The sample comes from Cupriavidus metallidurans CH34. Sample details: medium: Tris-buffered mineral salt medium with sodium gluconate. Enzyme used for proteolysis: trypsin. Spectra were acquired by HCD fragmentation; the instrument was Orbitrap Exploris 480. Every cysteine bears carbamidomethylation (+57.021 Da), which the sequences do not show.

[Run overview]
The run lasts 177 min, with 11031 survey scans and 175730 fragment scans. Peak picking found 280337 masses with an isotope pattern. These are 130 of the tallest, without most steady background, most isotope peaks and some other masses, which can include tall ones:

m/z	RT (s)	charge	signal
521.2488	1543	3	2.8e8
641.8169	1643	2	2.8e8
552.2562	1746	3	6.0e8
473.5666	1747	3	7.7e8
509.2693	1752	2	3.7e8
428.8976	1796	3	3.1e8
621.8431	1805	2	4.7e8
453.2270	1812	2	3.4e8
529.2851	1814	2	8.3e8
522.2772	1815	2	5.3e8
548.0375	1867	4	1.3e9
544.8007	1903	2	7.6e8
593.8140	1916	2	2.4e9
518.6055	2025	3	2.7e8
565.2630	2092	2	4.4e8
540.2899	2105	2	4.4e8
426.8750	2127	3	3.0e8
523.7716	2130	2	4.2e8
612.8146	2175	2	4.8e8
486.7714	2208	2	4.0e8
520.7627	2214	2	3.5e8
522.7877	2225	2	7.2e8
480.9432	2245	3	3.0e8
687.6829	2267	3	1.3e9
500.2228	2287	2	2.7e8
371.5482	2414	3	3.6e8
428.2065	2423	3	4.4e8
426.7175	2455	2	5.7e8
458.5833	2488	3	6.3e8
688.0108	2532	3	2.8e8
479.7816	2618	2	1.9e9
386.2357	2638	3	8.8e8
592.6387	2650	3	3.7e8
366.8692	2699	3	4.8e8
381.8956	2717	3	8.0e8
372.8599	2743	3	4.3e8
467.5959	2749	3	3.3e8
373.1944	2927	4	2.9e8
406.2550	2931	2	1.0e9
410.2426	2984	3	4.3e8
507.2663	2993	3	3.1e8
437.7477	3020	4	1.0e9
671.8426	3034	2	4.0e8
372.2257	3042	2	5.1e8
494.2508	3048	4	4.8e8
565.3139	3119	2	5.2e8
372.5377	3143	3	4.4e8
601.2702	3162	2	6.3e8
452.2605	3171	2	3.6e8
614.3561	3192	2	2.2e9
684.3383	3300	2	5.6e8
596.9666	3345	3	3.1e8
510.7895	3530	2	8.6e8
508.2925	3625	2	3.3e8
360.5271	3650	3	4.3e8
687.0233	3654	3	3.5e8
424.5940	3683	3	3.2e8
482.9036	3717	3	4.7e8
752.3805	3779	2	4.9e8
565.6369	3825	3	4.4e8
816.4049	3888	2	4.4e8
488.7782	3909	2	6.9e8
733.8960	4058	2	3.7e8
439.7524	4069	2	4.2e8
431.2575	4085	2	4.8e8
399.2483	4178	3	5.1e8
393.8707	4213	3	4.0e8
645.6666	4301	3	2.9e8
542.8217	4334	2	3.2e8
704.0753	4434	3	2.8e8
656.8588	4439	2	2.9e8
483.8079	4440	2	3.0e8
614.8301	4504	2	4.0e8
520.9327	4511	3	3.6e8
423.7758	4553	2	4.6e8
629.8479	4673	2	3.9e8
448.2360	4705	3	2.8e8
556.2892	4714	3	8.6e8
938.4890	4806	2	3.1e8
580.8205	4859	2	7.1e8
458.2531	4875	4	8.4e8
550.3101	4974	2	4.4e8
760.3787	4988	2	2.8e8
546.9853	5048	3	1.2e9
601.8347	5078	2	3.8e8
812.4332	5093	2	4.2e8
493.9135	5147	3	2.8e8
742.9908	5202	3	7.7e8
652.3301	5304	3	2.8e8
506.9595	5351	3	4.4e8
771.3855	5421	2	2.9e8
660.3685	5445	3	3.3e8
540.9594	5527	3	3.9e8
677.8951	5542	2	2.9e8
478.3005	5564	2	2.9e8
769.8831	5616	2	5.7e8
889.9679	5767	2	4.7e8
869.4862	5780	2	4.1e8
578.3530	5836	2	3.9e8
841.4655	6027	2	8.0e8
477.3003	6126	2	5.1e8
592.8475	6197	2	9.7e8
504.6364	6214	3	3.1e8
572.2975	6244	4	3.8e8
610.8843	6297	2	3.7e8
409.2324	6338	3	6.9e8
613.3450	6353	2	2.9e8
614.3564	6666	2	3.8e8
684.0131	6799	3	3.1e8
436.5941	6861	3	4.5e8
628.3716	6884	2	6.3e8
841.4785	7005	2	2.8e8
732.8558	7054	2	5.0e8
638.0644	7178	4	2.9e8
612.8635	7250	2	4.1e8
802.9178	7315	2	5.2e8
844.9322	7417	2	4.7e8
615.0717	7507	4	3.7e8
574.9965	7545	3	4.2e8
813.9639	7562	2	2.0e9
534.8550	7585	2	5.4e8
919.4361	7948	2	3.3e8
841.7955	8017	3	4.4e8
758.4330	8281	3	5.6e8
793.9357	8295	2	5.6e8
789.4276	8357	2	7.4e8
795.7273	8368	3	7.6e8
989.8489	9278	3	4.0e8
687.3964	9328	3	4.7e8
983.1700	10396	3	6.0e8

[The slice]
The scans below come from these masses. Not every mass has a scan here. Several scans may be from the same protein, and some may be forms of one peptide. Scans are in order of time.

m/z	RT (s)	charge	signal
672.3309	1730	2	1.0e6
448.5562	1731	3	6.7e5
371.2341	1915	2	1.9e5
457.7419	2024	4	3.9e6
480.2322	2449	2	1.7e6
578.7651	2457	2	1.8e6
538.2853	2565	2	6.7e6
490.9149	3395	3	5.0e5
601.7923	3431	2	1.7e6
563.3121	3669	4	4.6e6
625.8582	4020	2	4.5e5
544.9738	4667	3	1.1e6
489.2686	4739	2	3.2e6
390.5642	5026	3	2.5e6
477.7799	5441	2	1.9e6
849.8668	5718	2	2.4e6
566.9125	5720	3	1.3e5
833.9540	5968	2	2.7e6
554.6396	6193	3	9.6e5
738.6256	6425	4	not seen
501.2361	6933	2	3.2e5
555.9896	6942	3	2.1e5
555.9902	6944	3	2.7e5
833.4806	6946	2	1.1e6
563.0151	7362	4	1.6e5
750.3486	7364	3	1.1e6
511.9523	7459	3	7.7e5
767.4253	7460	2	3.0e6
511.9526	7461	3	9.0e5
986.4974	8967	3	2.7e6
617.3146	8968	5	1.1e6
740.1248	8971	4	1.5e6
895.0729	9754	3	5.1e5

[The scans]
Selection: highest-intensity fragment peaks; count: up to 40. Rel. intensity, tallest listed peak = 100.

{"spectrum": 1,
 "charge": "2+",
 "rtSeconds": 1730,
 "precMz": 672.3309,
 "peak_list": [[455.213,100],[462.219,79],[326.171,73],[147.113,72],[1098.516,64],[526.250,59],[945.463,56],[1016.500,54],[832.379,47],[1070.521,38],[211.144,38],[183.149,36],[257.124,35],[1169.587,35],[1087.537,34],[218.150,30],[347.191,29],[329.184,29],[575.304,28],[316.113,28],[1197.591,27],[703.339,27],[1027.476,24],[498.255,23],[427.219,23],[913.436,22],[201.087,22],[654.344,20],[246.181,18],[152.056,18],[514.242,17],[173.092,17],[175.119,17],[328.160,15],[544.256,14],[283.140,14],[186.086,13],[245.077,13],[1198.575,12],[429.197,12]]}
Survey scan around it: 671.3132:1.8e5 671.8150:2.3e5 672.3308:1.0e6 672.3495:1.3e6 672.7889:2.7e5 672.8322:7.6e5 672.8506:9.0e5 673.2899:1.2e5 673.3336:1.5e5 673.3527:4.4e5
Annotation: {"175.119": "y1 +R", "703.339": "y6", "832.379": "y7 +E", "945.463": "y8 +L", "1016.500": "y9 +A", "1087.537": "y10 +A", "257.124": "b3 +AGQ", "328.160": "b4 +A", "1070.521": "y10-NH3", "1197.591": "y11-H2O", "1198.575": "y11-NH3"}
Top candidate: AGQAALEEQAAER
Assignment confidence: 99%
Other contenders: n/a
Protein: Metal-dependent phosphohydrolase, HD subdomain protein (Rmet_3828, Q1LGM8)

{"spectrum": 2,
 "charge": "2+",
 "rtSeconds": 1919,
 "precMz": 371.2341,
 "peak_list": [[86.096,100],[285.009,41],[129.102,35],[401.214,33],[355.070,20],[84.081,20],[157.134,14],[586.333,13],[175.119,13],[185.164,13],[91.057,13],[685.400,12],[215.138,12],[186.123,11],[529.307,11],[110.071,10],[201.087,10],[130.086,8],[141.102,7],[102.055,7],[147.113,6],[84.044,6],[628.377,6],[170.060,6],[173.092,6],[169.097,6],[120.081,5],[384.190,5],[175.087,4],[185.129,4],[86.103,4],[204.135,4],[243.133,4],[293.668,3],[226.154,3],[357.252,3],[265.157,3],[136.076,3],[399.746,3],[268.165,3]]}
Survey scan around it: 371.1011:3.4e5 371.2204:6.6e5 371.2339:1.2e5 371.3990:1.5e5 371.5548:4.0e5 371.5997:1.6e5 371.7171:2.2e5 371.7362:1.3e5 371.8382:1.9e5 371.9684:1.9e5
Annotation: no assignments
Top candidate: no confident match

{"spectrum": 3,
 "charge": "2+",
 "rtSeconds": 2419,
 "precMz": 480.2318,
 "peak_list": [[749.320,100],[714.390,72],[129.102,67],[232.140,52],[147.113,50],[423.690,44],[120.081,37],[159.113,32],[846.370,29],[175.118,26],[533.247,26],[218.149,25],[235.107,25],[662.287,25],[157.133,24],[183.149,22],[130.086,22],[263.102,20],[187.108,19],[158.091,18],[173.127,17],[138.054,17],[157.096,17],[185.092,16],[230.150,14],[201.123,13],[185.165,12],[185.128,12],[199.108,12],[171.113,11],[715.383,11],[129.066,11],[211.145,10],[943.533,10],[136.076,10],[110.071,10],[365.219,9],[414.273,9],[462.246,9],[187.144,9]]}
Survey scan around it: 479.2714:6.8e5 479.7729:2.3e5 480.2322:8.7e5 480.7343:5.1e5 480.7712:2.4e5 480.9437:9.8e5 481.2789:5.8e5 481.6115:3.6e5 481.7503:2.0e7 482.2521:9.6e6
Annotation: {"175.118": "y1 +R", "232.140": "y2 +G", "533.247": "y4 +WD", "662.287": "y5 +E", "749.320": "y6 +S", "846.370": "y7 +P", "423.690": "y7²⁺", "211.145": "b2 +LP", "158.091": "y1-NH3", "183.149": "a2"}
Top candidate: LPSEWDGR
Assignment confidence: 99%
Other contenders: n/a
Protein: 4-diphosphocytidyl-2-C-methyl-D-erythritol kinase (ispE, Q1LRQ0)

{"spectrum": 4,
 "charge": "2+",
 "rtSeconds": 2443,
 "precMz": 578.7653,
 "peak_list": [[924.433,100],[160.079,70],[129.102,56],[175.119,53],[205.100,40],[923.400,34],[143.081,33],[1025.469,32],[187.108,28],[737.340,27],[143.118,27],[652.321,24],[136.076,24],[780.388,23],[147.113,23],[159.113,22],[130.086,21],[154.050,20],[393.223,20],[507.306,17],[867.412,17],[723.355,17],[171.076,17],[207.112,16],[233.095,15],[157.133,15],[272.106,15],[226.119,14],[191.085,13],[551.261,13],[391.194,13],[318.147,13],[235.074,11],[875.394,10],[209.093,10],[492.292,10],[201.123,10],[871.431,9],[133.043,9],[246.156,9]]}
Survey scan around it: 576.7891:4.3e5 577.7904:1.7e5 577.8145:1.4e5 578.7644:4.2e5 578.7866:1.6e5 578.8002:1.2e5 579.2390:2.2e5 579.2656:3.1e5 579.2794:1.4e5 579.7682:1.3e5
Annotation: {"175.119": "y1 +R", "246.156": "y2 +A", "393.223": "y3 +F", "492.292": "y4 +V", "652.321": "y5 +C", "723.355": "y6 +A", "780.388": "y7 +G", "867.412": "y8 +S", "924.433": "y9 +G", "233.095": "b2 +MT", "272.106": "b3-H2O", "205.100": "a2", "133.043": "immonium C(cam)"}
Top candidate: MTGSGACVFAR
Assignment confidence: 99%
Other contenders: n/a
Protein: 4-diphosphocytidyl-2-C-methyl-D-erythritol kinase (ispE, Q1LRQ0)

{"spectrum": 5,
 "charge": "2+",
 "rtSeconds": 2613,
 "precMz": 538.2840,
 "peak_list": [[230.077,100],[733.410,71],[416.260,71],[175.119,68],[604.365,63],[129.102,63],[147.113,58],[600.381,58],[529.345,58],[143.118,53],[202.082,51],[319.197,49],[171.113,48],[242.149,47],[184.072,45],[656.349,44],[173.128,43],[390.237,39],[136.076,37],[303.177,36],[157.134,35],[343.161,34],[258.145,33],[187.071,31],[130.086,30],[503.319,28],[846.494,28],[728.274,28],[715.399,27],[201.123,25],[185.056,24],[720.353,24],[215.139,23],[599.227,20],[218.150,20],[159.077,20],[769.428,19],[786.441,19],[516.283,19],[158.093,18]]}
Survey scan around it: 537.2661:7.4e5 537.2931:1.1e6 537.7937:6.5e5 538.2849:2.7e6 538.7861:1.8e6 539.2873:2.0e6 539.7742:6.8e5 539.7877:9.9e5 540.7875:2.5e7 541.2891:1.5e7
Annotation: {"147.113": "y1 +K", "218.150": "y2 +A", "319.197": "y3 +T", "390.237": "y4 +A", "503.319": "y5 +I", "604.365": "y6 +T", "733.410": "y7 +E", "846.494": "y8 +L", "230.077": "b2 +ND", "343.161": "b3 +L", "129.102": "y1-H2O", "130.086": "y1-NH3", "201.123": "y2-NH3", "715.399": "y7-H2O", "202.082": "a2"}
Top candidate: NDLETIATAK
Assignment confidence: 99%
Other contenders: n/a
Protein: 4-diphosphocytidyl-2-C-methyl-D-erythritol kinase (ispE, Q1LRQ0)

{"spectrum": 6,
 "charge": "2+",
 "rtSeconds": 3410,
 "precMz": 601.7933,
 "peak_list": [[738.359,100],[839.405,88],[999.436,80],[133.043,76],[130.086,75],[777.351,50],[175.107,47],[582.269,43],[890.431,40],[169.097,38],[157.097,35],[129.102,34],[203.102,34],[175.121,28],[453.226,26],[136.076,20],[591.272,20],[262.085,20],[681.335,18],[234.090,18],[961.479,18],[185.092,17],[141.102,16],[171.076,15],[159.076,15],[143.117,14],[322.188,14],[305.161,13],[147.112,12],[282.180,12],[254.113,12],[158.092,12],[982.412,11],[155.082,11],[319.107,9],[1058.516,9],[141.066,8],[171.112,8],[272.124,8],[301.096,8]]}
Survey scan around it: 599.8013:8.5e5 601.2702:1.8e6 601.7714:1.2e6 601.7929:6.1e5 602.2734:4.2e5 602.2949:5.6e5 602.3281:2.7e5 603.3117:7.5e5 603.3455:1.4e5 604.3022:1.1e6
Annotation: {"175.121": "y1 +R", "591.272": "y5", "777.351": "y6 +W", "890.431": "y7 +L", "961.479": "y8 +A", "1058.516": "y9 +P", "158.092": "y1-NH3"}
Top candidate: GSPALWEEASR
Assignment confidence: 99%
Other contenders: n/a
Protein: Metal-dependent phosphohydrolase, HD subdomain protein (Rmet_3828, Q1LGM8)
Probably mixed in: TTCTGVEMFR (2+, m/z 601.27): b2 203.102, y2 322.188, y3 453.226, y4 582.269, y5 681.335, y6 738.359, y7 839.405, y8 999.436

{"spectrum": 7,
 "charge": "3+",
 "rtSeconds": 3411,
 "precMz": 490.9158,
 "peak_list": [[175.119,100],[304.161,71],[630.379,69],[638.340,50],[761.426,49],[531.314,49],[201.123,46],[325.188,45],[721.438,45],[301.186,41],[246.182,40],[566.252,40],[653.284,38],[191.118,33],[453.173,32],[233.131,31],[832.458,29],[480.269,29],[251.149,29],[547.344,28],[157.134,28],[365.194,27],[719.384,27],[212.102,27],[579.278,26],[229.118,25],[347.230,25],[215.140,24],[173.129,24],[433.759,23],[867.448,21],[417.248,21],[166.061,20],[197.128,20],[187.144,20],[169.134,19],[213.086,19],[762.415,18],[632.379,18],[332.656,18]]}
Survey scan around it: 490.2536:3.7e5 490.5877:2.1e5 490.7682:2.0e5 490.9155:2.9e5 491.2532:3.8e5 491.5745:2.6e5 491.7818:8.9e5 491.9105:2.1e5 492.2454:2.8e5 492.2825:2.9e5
Annotation: {"175.119": "y1 +R", "304.161": "y2 +E", "653.284": "y5 +FSD", "365.194": "b3 +QHV"}
Top candidate: QHVPTAAIFSDER
Assignment confidence: 90%
Other contenders: n/a
Protein: 4-diphosphocytidyl-2-C-methyl-D-erythritol kinase (ispE, Q1LRQ0)

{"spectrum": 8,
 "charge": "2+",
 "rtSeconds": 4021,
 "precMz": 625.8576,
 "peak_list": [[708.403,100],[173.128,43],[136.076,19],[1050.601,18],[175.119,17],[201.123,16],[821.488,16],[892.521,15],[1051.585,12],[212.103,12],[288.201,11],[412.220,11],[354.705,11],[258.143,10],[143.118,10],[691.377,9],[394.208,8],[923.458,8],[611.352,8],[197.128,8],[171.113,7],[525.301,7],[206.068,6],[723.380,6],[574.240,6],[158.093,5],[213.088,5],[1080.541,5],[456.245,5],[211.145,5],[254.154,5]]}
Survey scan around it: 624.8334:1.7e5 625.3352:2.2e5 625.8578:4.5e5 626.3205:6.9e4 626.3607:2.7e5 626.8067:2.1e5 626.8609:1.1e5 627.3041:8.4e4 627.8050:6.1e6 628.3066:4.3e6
Annotation: {"175.119": "y1 +R", "288.201": "y2 +L", "611.352": "y5 +PPE", "708.403": "y6 +P", "354.705": "y6²⁺", "821.488": "y7 +L", "892.521": "y8 +A", "1050.601": "y10 +GT", "201.123": "b2 +TV", "258.143": "b3 +G", "158.093": "y1-NH3", "691.377": "y6-NH3", "412.220": "b5-H2O", "525.301": "b6-H2O", "173.128": "a2", "211.145": "internal LP"}
Top candidate: TVGTALPPPELR
Assignment confidence: 99%
Other contenders: n/a
Protein: 4-diphosphocytidyl-2-C-methyl-D-erythritol kinase (ispE, Q1LRQ0)

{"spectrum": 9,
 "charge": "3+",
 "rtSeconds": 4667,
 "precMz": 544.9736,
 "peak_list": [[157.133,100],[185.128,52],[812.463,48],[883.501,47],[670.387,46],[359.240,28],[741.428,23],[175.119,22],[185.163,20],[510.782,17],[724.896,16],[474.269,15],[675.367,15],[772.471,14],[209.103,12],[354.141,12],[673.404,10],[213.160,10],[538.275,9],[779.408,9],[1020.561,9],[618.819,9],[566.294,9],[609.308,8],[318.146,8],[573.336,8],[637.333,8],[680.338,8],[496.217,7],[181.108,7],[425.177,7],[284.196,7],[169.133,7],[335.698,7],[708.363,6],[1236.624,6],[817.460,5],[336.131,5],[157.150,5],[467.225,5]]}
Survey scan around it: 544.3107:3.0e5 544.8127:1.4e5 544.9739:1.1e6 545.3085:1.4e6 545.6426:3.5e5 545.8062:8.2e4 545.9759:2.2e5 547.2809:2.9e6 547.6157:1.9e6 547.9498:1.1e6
Annotation: {"175.119": "y1 +R", "359.240": "y3 +AL", "474.269": "y4 +D", "573.336": "y5 +V", "670.387": "y6 +P", "335.698": "y6²⁺", "741.428": "y7 +A", "812.463": "y8 +A", "883.501": "y9 +A", "1020.561": "y10 +H", "510.782": "y10²⁺", "1236.624": "y12 +SE", "618.819": "y12²⁺", "675.367": "y13²⁺ +L", "724.896": "y14²⁺ +V", "185.128": "b2 +AL", "284.196": "b3 +V", "566.294": "y11-H2O²⁺", "157.133": "a2", "181.108": "internal HA-CO", "185.163": "internal LV-CO", "209.103": "internal HA", "213.160": "internal LV", "336.131": "internal SEH-H2O", "354.141": "internal SEH", "425.177": "internal SEHA", "467.225": "internal LSEH"}
Top candidate: ALVLSEHAAAPVDALR
Assignment confidence: 99%
Other contenders: n/a
Protein: Metal-dependent phosphohydrolase, HD subdomain protein (Rmet_3828, Q1LGM8)

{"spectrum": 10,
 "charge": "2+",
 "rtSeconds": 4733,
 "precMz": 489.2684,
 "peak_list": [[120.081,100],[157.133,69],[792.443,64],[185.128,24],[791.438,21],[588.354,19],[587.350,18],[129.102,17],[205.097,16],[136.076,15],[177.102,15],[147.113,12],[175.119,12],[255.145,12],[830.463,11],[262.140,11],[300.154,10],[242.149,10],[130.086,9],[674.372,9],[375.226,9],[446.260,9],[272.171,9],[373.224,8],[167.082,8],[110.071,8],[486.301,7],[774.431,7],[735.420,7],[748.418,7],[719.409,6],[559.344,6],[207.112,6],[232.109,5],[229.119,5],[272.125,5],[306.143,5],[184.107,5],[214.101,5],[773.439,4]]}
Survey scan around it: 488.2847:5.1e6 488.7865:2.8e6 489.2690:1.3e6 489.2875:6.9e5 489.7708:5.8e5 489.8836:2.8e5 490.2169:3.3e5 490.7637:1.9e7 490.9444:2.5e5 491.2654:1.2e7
Annotation: {"147.113": "y1 +K", "262.140": "y2 +D", "375.226": "y3 +I", "446.260": "y4 +A", "559.344": "y5 +I", "674.372": "y6 +D", "773.439": "y7 +V", "830.463": "y8 +G", "205.097": "b2 +FG", "129.102": "y1-H2O", "130.086": "y1-NH3", "177.102": "a2", "272.125": "internal GVD", "300.154": "internal DIA", "120.081": "immonium F"}
Top candidate: FGVDIAIDK
Assignment confidence: 99%
Other contenders: n/a
Protein: 4-diphosphocytidyl-2-C-methyl-D-erythritol kinase (ispE, Q1LRQ0)
Probably mixed in: ALGFTLTPR (2+, m/z 488.28): y1 175.119, b2 185.128, b3 242.149, y2 272.171, y4 486.301, y5 587.350, y7 791.438

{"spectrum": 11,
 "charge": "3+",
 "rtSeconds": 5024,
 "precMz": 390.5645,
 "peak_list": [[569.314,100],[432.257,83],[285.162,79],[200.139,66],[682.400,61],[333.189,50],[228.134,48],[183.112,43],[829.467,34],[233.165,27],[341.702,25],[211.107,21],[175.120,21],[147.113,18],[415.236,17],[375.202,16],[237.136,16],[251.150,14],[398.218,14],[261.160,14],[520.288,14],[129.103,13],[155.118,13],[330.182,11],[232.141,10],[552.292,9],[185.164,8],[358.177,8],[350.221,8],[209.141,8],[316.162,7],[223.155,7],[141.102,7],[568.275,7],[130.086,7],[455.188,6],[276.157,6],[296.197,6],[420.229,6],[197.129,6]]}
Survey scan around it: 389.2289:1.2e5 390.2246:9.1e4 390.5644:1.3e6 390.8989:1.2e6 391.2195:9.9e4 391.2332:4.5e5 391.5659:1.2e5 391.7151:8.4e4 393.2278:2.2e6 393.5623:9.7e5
Annotation: {"175.120": "y1 +R", "232.141": "y2 +G", "333.189": "y3 +T", "432.257": "y4 +V", "569.314": "y5 +H", "285.162": "y5²⁺", "682.400": "y6 +L", "341.702": "y6²⁺", "829.467": "y7 +F", "415.236": "y7²⁺", "228.134": "b2 +LN", "316.162": "y3-NH3", "552.292": "y5-NH3", "276.157": "y5-H2O²⁺", "520.288": "y9-NH3²⁺", "211.107": "b2-NH3", "200.139": "a2", "209.141": "internal HV-CO", "223.155": "internal LH-CO", "233.165": "internal LF-CO", "237.136": "internal HV", "251.150": "internal LH", "261.160": "internal LF", "350.221": "internal LHV", "375.202": "internal NLF", "398.218": "internal FLH"}
Top candidate: LNLFLHVTGR
Assignment confidence: 99%
Other contenders: n/a
Protein: 4-diphosphocytidyl-2-C-methyl-D-erythritol kinase (ispE, Q1LRQ0)

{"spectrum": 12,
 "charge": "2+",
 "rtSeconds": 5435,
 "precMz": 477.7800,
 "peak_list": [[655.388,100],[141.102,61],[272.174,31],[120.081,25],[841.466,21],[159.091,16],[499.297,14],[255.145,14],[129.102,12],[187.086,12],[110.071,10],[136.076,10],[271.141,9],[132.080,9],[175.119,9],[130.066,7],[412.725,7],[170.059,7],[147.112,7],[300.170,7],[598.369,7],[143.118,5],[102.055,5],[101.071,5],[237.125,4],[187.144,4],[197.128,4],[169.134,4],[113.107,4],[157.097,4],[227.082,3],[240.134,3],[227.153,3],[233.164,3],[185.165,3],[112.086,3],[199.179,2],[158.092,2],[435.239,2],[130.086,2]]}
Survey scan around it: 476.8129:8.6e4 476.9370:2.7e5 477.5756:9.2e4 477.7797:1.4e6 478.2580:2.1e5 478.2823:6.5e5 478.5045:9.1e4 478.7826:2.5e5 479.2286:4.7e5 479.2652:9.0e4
Annotation: {"175.119": "y1 +R", "272.174": "y2 +P", "499.297": "y4 +NL", "598.369": "y5 +V", "655.388": "y6 +G", "841.466": "y7 +W", "300.170": "b2 +LW", "158.092": "y1-NH3", "255.145": "y2-NH3", "412.725": "y7-NH3²⁺", "129.102": "internal GV-CO", "157.097": "internal GV", "271.141": "internal GVN", "112.086": "immonium R-NH3", "159.091": "immonium W"}
Top candidate: LWGVNLPR
Assignment confidence: 99%
Other contenders: n/a
Protein: 4-diphosphocytidyl-2-C-methyl-D-erythritol kinase (ispE, Q1LRQ0)

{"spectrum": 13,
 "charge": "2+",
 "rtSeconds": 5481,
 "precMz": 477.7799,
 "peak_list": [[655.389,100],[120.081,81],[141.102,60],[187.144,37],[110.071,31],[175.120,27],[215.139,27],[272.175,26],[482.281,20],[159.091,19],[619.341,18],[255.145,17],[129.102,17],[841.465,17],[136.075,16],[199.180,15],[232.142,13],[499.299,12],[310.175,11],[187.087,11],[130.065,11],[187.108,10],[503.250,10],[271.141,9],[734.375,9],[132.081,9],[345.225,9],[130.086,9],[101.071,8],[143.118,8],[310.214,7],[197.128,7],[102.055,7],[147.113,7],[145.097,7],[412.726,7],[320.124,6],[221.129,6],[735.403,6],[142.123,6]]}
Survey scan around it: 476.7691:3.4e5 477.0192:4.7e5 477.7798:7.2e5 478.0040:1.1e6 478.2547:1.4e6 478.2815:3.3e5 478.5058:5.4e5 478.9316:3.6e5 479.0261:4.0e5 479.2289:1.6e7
The same precursor as scan 12. Shared peaks include that scan's y1, y2, y4, y6 and y7.
Annotation: {"175.120": "y1 +R", "272.175": "y2 +P", "499.299": "y4 +NL", "655.389": "y6 +GV", "841.465": "y7 +W", "255.145": "y2-NH3", "412.726": "y7-NH3²⁺", "271.141": "internal GVN", "159.091": "immonium W"}
Top candidate: LWGVNLPR
Assignment confidence: 99%
Other contenders: n/a
Protein: 4-diphosphocytidyl-2-C-methyl-D-erythritol kinase (ispE, Q1LRQ0)
Probably mixed in: LTLINTTFGDVDHHLGR (4+, m/z 478.00): b2 215.139, y2 232.142, y3 345.225, y4 482.281, y5 619.341, y6 734.375

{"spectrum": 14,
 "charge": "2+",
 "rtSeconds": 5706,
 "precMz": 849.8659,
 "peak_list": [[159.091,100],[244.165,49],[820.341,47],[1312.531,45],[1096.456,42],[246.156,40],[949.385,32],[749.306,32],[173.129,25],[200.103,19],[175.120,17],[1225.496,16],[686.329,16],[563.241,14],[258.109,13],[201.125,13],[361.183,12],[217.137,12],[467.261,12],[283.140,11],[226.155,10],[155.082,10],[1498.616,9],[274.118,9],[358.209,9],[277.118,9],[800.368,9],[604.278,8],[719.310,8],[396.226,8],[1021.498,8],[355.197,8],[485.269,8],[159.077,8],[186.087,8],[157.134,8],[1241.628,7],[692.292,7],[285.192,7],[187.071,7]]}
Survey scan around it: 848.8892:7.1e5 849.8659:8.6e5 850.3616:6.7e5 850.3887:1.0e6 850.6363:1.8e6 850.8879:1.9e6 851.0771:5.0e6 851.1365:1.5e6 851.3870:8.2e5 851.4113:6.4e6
Annotation: {"175.120": "y1 +R", "246.156": "y2 +A", "361.183": "y3 +D", "563.241": "y5 +SD", "692.292": "y6 +E", "749.306": "y7 +G", "820.341": "y8 +A", "949.385": "y9 +E", "1096.456": "y10 +F", "1225.496": "y11 +E", "1312.531": "y12 +S", "1498.616": "y13 +W", "201.125": "b2 +SL", "173.129": "a2", "159.077": "internal GE-CO", "187.071": "internal GE", "258.109": "internal EAG", "274.118": "internal WS", "277.118": "internal EF", "159.091": "immonium W"}
Top candidate: SLWSEFEAGESDDAR
Assignment confidence: 99%
Other contenders: n/a
Protein: Metal-dependent phosphohydrolase, HD subdomain protein (Rmet_3828, Q1LGM8)

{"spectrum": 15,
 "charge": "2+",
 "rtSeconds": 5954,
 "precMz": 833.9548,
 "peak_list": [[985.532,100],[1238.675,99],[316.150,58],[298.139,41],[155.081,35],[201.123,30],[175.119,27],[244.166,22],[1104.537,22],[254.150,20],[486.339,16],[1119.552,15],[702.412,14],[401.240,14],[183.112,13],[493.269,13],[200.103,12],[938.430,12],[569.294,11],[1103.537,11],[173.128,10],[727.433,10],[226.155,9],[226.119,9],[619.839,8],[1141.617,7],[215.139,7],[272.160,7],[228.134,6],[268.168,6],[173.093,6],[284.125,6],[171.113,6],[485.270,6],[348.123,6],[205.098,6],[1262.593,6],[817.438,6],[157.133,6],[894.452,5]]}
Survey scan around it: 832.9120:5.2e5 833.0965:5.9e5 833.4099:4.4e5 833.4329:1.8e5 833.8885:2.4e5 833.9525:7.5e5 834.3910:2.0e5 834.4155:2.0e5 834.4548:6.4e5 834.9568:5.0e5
Annotation: {"175.119": "y1 +R", "486.339": "y4 +LVV", "702.412": "y6 +TD", "817.438": "y7 +D", "985.532": "y9 +PA", "493.269": "y9²⁺", "1141.617": "y11 +GV", "1238.675": "y12 +P", "619.839": "y12²⁺", "201.123": "b2 +VT", "316.150": "b3 +D", "183.112": "b2-H2O", "298.139": "b3-H2O", "173.128": "a2", "155.081": "internal PG", "254.150": "internal PGV", "284.125": "internal PAD"}
Top candidate: VTDIPGVPADTDLVVR
Assignment confidence: 99%
Other contenders: n/a
Protein: 4-diphosphocytidyl-2-C-methyl-D-erythritol kinase (ispE, Q1LRQ0)

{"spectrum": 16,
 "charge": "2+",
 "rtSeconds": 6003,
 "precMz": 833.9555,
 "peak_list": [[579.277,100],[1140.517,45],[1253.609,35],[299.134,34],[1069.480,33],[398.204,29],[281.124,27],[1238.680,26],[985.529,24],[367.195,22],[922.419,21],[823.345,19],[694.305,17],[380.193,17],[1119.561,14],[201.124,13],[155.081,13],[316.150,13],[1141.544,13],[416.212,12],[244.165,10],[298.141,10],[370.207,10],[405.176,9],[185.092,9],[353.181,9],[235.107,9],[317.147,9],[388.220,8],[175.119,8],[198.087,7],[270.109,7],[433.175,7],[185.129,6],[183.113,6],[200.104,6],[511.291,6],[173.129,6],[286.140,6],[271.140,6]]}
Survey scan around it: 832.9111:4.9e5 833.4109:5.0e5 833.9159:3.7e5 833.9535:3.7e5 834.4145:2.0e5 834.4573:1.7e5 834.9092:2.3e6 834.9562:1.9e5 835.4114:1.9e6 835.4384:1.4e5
Same precursor as scan 15. Recurring here: that scan's b2, b3, y1, y9 and y12.
Annotation: {"175.119": "y1 +R", "985.529": "y9", "1238.680": "y12 +PGV", "201.124": "b2 +VT", "316.150": "b3 +D", "183.113": "b2-H2O", "298.141": "b3-H2O", "173.129": "a2"}
Top candidate: VTDIPGVPADTDLVVR
Assignment confidence: 90%
Other contenders: n/a
Protein: 4-diphosphocytidyl-2-C-methyl-D-erythritol kinase (ispE, Q1LRQ0)
Probably mixed in: GGTTVIAFVEDPDGYK (2+, m/z 834.91): b4 317.147, y3 367.195, b5 416.212, y5 579.277, y6 694.305, y7 823.345, y8 922.419, y9 1069.480, y10 1140.517, y11 1253.609

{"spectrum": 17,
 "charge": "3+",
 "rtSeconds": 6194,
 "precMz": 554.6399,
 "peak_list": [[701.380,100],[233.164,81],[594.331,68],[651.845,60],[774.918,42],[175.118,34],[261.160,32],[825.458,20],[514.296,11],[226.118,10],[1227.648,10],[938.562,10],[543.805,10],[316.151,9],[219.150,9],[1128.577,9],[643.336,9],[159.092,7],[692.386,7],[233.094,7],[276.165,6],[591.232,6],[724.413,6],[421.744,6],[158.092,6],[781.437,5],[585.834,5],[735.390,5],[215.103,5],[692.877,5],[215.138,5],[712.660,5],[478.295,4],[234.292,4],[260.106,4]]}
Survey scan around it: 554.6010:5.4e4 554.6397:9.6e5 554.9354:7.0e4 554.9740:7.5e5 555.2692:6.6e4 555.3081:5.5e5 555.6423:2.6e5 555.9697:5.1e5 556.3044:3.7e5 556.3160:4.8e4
Annotation: {"175.118": "y1 +R", "514.296": "y4 +PLE", "421.744": "y7²⁺ +TAR", "478.295": "y8²⁺ +L", "543.805": "y9²⁺ +M", "594.331": "y10²⁺ +T", "651.845": "y11²⁺ +D", "701.380": "y12²⁺ +V", "774.918": "y13²⁺ +F", "261.160": "b2 +LF", "158.092": "y1-NH3", "724.413": "y6-NH3", "825.458": "y7-NH3", "643.336": "y11-NH3²⁺", "692.386": "y12-H2O²⁺", "692.877": "y12-NH3²⁺", "1227.648": "b11-H2O", "735.390": "b13-H2O²⁺", "233.164": "a2", "215.103": "internal VD", "215.138": "internal LT", "233.094": "internal TM", "316.151": "internal VDT"}
Top candidate: LFVDTMLTARPLER
Assignment confidence: 99%
Other contenders: n/a
Protein: Heat-inducible transcription repressor HrcA (hrcA, Q1LPP0)

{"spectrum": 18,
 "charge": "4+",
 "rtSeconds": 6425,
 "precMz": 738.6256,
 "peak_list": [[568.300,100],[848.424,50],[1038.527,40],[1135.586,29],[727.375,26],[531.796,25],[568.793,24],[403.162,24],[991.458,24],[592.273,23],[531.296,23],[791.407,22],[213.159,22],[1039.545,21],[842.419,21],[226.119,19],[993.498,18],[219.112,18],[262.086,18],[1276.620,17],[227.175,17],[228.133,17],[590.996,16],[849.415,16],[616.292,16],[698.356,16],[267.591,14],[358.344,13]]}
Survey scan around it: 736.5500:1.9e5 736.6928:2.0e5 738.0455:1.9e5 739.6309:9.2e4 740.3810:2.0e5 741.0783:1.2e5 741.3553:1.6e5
Annotation: no assignments
Top candidate: not identified

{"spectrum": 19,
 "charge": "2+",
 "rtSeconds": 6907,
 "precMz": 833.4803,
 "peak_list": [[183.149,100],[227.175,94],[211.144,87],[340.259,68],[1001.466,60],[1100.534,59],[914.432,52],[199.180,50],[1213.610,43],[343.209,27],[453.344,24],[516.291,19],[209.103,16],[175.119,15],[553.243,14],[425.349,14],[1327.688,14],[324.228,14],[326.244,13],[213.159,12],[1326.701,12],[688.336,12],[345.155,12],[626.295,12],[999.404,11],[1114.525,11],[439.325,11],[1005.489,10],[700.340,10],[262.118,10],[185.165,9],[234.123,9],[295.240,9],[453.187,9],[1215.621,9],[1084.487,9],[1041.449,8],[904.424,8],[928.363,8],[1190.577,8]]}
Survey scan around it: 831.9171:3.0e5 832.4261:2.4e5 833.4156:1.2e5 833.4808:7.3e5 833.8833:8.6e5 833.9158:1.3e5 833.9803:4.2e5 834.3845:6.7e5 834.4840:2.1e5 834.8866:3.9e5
Annotation: {"175.119": "y1 +R", "516.291": "y4 +VQN", "688.336": "y6 +GD", "914.432": "y8 +PE", "1001.466": "y9 +S", "1100.534": "y10 +V", "1213.610": "y11 +I", "1326.701": "y12 +I", "227.175": "b2 +IL", "340.259": "b3 +L", "453.344": "b4 +I", "199.180": "a2", "425.349": "a4", "185.165": "internal IV-CO", "213.159": "internal IV", "326.244": "internal IIV", "439.325": "internal LIIV"}
Top candidate: ILLIIVSPEGDVQNR
Assignment confidence: 99%
Other contenders: n/a
Protein: Heat-inducible transcription repressor HrcA (hrcA, Q1LPP0)

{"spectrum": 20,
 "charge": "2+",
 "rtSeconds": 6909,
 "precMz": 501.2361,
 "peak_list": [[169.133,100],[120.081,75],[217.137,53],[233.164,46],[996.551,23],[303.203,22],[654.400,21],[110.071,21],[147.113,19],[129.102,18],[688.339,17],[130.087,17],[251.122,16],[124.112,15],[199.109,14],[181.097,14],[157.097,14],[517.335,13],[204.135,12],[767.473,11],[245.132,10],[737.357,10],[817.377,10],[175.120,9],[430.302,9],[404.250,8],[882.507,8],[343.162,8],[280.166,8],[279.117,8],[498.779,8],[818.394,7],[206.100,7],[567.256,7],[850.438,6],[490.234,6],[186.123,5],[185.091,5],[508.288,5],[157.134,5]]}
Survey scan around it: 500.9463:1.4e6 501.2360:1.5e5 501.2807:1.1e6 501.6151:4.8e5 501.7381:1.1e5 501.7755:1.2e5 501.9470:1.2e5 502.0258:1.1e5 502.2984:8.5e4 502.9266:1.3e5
Annotation: {"175.120": "y1 +R", "688.339": "y6", "817.377": "y7 +E", "185.091": "b2 +SP", "157.097": "a2"}
Top candidate: SPEGDVQNR
Assignment confidence: 55%
Other contenders: n/a
Protein: Heat-inducible transcription repressor HrcA (hrcA, Q1LPP0), if the peptide is right

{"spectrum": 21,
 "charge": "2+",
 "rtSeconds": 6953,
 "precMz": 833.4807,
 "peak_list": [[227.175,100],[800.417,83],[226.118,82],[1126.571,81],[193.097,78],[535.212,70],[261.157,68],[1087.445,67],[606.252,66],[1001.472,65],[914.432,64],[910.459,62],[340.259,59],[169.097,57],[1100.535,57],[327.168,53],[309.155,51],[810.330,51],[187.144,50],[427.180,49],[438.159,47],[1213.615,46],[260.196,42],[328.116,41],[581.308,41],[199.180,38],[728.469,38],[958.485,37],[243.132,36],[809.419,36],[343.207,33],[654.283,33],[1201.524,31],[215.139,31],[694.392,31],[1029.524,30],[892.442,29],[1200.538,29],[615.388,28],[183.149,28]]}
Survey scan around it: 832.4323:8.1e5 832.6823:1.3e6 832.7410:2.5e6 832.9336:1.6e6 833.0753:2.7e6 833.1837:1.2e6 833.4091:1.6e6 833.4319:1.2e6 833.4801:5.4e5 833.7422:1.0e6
Same precursor as scan 19. The peaks in common include that scan's b2, b3, y8, y9, y10 and y11.
Annotation: {"914.432": "y8", "1001.472": "y9 +S", "1100.535": "y10 +V", "1213.615": "y11 +I", "227.175": "b2 +IL", "340.259": "b3 +L", "199.180": "a2"}
Top candidate: ILLIIVSPEGDVQNR
Assignment confidence: 90%
Other contenders: n/a
Protein: Heat-inducible transcription repressor HrcA (hrcA, Q1LPP0)

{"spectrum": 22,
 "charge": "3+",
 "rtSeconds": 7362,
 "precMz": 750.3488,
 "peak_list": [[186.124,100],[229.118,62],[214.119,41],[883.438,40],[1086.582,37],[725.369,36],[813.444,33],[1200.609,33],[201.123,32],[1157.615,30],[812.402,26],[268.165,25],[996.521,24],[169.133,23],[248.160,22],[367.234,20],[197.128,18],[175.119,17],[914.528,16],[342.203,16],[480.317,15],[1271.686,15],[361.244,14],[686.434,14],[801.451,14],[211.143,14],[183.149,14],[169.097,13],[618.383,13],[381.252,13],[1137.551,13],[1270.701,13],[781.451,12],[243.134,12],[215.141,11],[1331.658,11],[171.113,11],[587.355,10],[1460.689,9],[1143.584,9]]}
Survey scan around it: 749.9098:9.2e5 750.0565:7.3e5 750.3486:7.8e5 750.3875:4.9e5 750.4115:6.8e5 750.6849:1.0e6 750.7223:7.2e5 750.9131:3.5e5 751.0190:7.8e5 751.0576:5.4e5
Annotation: {"175.119": "y1 +R", "725.369": "y7", "812.402": "y8 +S", "883.438": "y9 +A", "996.521": "y10 +I", "1143.584": "y11 +F", "1200.609": "y12 +G", "1331.658": "y13 +M", "1460.689": "y14 +E", "214.119": "b2 +NV", "186.124": "a2"}
Top candidate: NVMSDLEEMGFIASPHTSAGR
Assignment confidence: 99%
Other contenders: n/a
Protein: Heat-inducible transcription repressor HrcA (hrcA, Q1LPP0)
Probably mixed in: VELAGDLDVEALVR (2+, m/z 749.91): b2 229.118, b3 342.203, y5 587.355, y7 801.451, y8 914.528, y10 1086.582, y11 1157.615, y12 1270.701

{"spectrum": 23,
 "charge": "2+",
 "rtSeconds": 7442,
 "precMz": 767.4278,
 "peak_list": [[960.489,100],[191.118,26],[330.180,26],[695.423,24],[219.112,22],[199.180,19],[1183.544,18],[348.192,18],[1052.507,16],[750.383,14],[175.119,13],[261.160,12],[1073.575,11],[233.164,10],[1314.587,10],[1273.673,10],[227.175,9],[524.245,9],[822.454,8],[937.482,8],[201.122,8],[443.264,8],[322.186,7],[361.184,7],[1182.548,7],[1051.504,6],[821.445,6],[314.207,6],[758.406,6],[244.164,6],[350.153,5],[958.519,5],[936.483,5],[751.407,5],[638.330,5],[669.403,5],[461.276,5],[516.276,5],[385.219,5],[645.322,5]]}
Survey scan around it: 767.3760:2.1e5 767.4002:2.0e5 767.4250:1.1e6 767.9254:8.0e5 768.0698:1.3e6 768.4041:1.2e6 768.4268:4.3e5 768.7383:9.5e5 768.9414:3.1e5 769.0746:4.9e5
Annotation: {"175.119": "y1 +R", "322.186": "y2 +F", "960.489": "y9", "1073.575": "y10 +L", "261.160": "b2 +IF", "348.192": "b3 +S", "461.276": "b4 +L", "330.180": "b3-H2O", "443.264": "b4-H2O", "233.164": "a2", "201.122": "internal SL", "314.207": "internal SLL"}
Top candidate: IFSLLPAAQAAEFR
Assignment confidence: 90%
Other contenders: n/a
Protein: Metal-dependent phosphohydrolase, HD subdomain protein (Rmet_3828, Q1LGM8)
Probably mixed in: IIGIDLGTTNSCVSILEGNTPK (3+, m/z 768.07): b2 227.175, y2 244.164, y5 516.276, y6 645.322, y7 758.406, y9 958.519

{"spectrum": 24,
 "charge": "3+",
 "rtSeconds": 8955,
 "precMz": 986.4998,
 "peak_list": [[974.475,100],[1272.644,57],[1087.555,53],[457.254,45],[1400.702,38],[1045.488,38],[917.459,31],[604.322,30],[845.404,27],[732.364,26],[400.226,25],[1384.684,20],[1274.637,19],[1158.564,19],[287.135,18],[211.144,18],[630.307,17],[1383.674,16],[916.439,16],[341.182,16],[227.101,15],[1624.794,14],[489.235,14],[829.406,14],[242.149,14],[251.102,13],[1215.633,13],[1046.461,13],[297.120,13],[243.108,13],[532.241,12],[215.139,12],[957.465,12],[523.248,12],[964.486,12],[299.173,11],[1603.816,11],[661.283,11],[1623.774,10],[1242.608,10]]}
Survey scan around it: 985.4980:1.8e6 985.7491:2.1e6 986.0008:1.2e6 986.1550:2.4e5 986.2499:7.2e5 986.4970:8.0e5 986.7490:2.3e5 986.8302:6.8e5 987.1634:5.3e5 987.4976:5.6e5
Annotation: {"400.226": "y3 +PQR", "457.254": "y4 +G", "604.322": "y5 +F", "917.459": "y8 +GQQ", "974.475": "y9 +G", "1087.555": "y10 +L", "1215.633": "y11 +Q", "1272.644": "y12 +G", "1400.702": "y13 +Q", "532.241": "b5", "845.404": "b8 +AEL", "916.439": "b9 +A", "1045.488": "b10 +E", "1158.564": "b11 +L", "957.465": "y9-NH3", "1383.674": "y13-NH3", "1624.794": "y15-NH3", "215.139": "internal LT", "227.101": "internal PE", "242.149": "internal QI", "243.108": "internal GGQ", "287.135": "internal TGQ", "299.173": "internal GQI", "661.283": "internal PEFSAE", "1384.684": "y13-NH3 M+1"}
Top candidate: APEFSAELAELTGQIQGQLGGQQFGPQR
Assignment confidence: 98%
Other contenders: n/a
Protein: Heat-inducible transcription repressor HrcA (hrcA, Q1LPP0)

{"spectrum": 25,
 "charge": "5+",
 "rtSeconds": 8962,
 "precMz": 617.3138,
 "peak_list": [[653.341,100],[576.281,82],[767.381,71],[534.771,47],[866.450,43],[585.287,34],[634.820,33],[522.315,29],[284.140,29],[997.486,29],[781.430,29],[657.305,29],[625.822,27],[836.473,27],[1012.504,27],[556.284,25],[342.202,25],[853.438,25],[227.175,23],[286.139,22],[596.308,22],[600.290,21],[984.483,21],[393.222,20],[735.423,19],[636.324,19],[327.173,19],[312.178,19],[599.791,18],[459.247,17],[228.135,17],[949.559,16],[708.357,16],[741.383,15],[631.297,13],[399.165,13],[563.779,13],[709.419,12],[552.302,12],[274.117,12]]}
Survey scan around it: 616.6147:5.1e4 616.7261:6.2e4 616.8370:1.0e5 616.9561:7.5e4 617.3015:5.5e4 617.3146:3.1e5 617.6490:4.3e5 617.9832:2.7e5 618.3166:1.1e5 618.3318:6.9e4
Annotation: {"312.178": "y2 +HR", "459.247": "y3 +F", "596.308": "y4 +H", "1012.504": "y8", "599.791": "y9²⁺ +W", "657.305": "y10²⁺ +D", "534.771": "b9²⁺", "585.287": "b10²⁺ +T", "634.820": "b11²⁺ +V", "708.357": "b12²⁺ +F", "286.139": "b5-H2O²⁺", "576.281": "b10-H2O²⁺", "625.822": "b11-H2O²⁺", "342.202": "internal LID", "600.290": "y9²⁺ M+1"}
Top candidate: RPDGYHTLQTVFQLIDWSDTLHFHR
Assignment confidence: 90%
Other contenders: n/a
Protein: 4-diphosphocytidyl-2-C-methyl-D-erythritol kinase (ispE, Q1LRQ0)

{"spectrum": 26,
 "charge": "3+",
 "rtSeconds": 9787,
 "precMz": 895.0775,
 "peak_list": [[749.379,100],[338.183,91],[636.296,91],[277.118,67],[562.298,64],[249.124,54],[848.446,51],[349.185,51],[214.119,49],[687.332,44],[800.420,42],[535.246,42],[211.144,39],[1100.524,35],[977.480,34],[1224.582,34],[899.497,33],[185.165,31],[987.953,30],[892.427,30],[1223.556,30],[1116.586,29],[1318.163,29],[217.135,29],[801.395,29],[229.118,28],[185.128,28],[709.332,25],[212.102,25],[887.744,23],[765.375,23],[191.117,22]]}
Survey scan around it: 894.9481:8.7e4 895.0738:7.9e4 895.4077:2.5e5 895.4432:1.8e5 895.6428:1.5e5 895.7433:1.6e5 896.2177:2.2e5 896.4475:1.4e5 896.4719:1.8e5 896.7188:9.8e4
Annotation: no assignments
Top candidate: unassigned

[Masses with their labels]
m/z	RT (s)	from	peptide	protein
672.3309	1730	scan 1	AGQAALEEQAAER	Metal-dependent phosphohydrolase, HD subdomain protein (Q1LGM8)
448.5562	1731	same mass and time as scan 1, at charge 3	AGQAALEEQAAER	Metal-dependent phosphohydrolase, HD subdomain protein (Q1LGM8)
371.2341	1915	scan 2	unlabelled	-
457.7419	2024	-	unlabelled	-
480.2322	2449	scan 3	LPSEWDGR	ispE
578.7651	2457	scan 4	MTGSGACVFAR	ispE
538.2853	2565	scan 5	NDLETIATAK	ispE
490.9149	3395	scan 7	QHVPTAAIFSDER	ispE
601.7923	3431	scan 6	GSPALWEEASR	Metal-dependent phosphohydrolase, HD subdomain protein (Q1LGM8)
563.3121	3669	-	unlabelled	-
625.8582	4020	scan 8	TVGTALPPPELR	ispE
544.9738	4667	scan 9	ALVLSEHAAAPVDALR	Metal-dependent phosphohydrolase, HD subdomain protein (Q1LGM8)
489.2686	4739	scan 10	FGVDIAIDK	ispE
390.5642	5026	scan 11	LNLFLHVTGR	ispE
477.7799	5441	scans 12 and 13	LWGVNLPR	ispE
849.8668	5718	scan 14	SLWSEFEAGESDDAR	Metal-dependent phosphohydrolase, HD subdomain protein (Q1LGM8)
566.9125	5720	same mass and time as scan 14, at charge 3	SLWSEFEAGESDDAR	Metal-dependent phosphohydrolase, HD subdomain protein (Q1LGM8)
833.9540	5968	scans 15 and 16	VTDIPGVPADTDLVVR	ispE
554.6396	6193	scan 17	LFVDTMLTARPLER	hrcA
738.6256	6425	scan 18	unlabelled	-
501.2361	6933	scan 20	SPEGDVQNR (uncertain)	hrcA, if the peptide is right
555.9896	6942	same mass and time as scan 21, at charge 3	ILLIIVSPEGDVQNR	hrcA
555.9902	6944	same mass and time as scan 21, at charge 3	ILLIIVSPEGDVQNR	hrcA
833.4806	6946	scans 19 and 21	ILLIIVSPEGDVQNR	hrcA
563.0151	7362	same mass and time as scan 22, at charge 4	NVMSDLEEMGFIASPHTSAGR	hrcA
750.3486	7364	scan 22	NVMSDLEEMGFIASPHTSAGR	hrcA
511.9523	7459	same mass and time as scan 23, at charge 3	IFSLLPAAQAAEFR	Metal-dependent phosphohydrolase, HD subdomain protein (Q1LGM8)
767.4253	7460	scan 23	IFSLLPAAQAAEFR	Metal-dependent phosphohydrolase, HD subdomain protein (Q1LGM8)
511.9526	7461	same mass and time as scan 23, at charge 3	IFSLLPAAQAAEFR	Metal-dependent phosphohydrolase, HD subdomain protein (Q1LGM8)
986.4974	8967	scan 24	APEFSAELAELTGQIQGQLGGQQFGPQR	hrcA
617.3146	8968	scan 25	RPDGYHTLQTVFQLIDWSDTLHFHR	ispE
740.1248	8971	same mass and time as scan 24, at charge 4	APEFSAELAELTGQIQGQLGGQQFGPQR	hrcA
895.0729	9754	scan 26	unlabelled	-

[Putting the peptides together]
- Scans 1, 6, 9, 14 and 23: 5 peptides of Metal-dependent phosphohydrolase, HD subdomain protein (Rmet_3828, Q1LGM8). These scans cover residues 76-91, 118-159 and 202-212 of its 224 residues.
- Scans 3, 4, 5, 7, 8, 10, 11, 12, 13, 15, 16 and 25: 10 peptides of 4-diphosphocytidyl-2-C-methyl-D-erythritol kinase (ispE, Q1LRQ0). These scans cover residues 2-13, 21-55, 64-79, 92-100, 125-132, 181-193, 218-227, 247-257 and 271-278 of its 292 residues.
- Scans 17, 19, 21, 22 and 24: 4 peptides of Heat-inducible transcription repressor HrcA (hrcA, Q1LPP0). These scans cover residues 43-63, 72-113 and 154-168 of its 348 residues. Scan 20 may belong here too.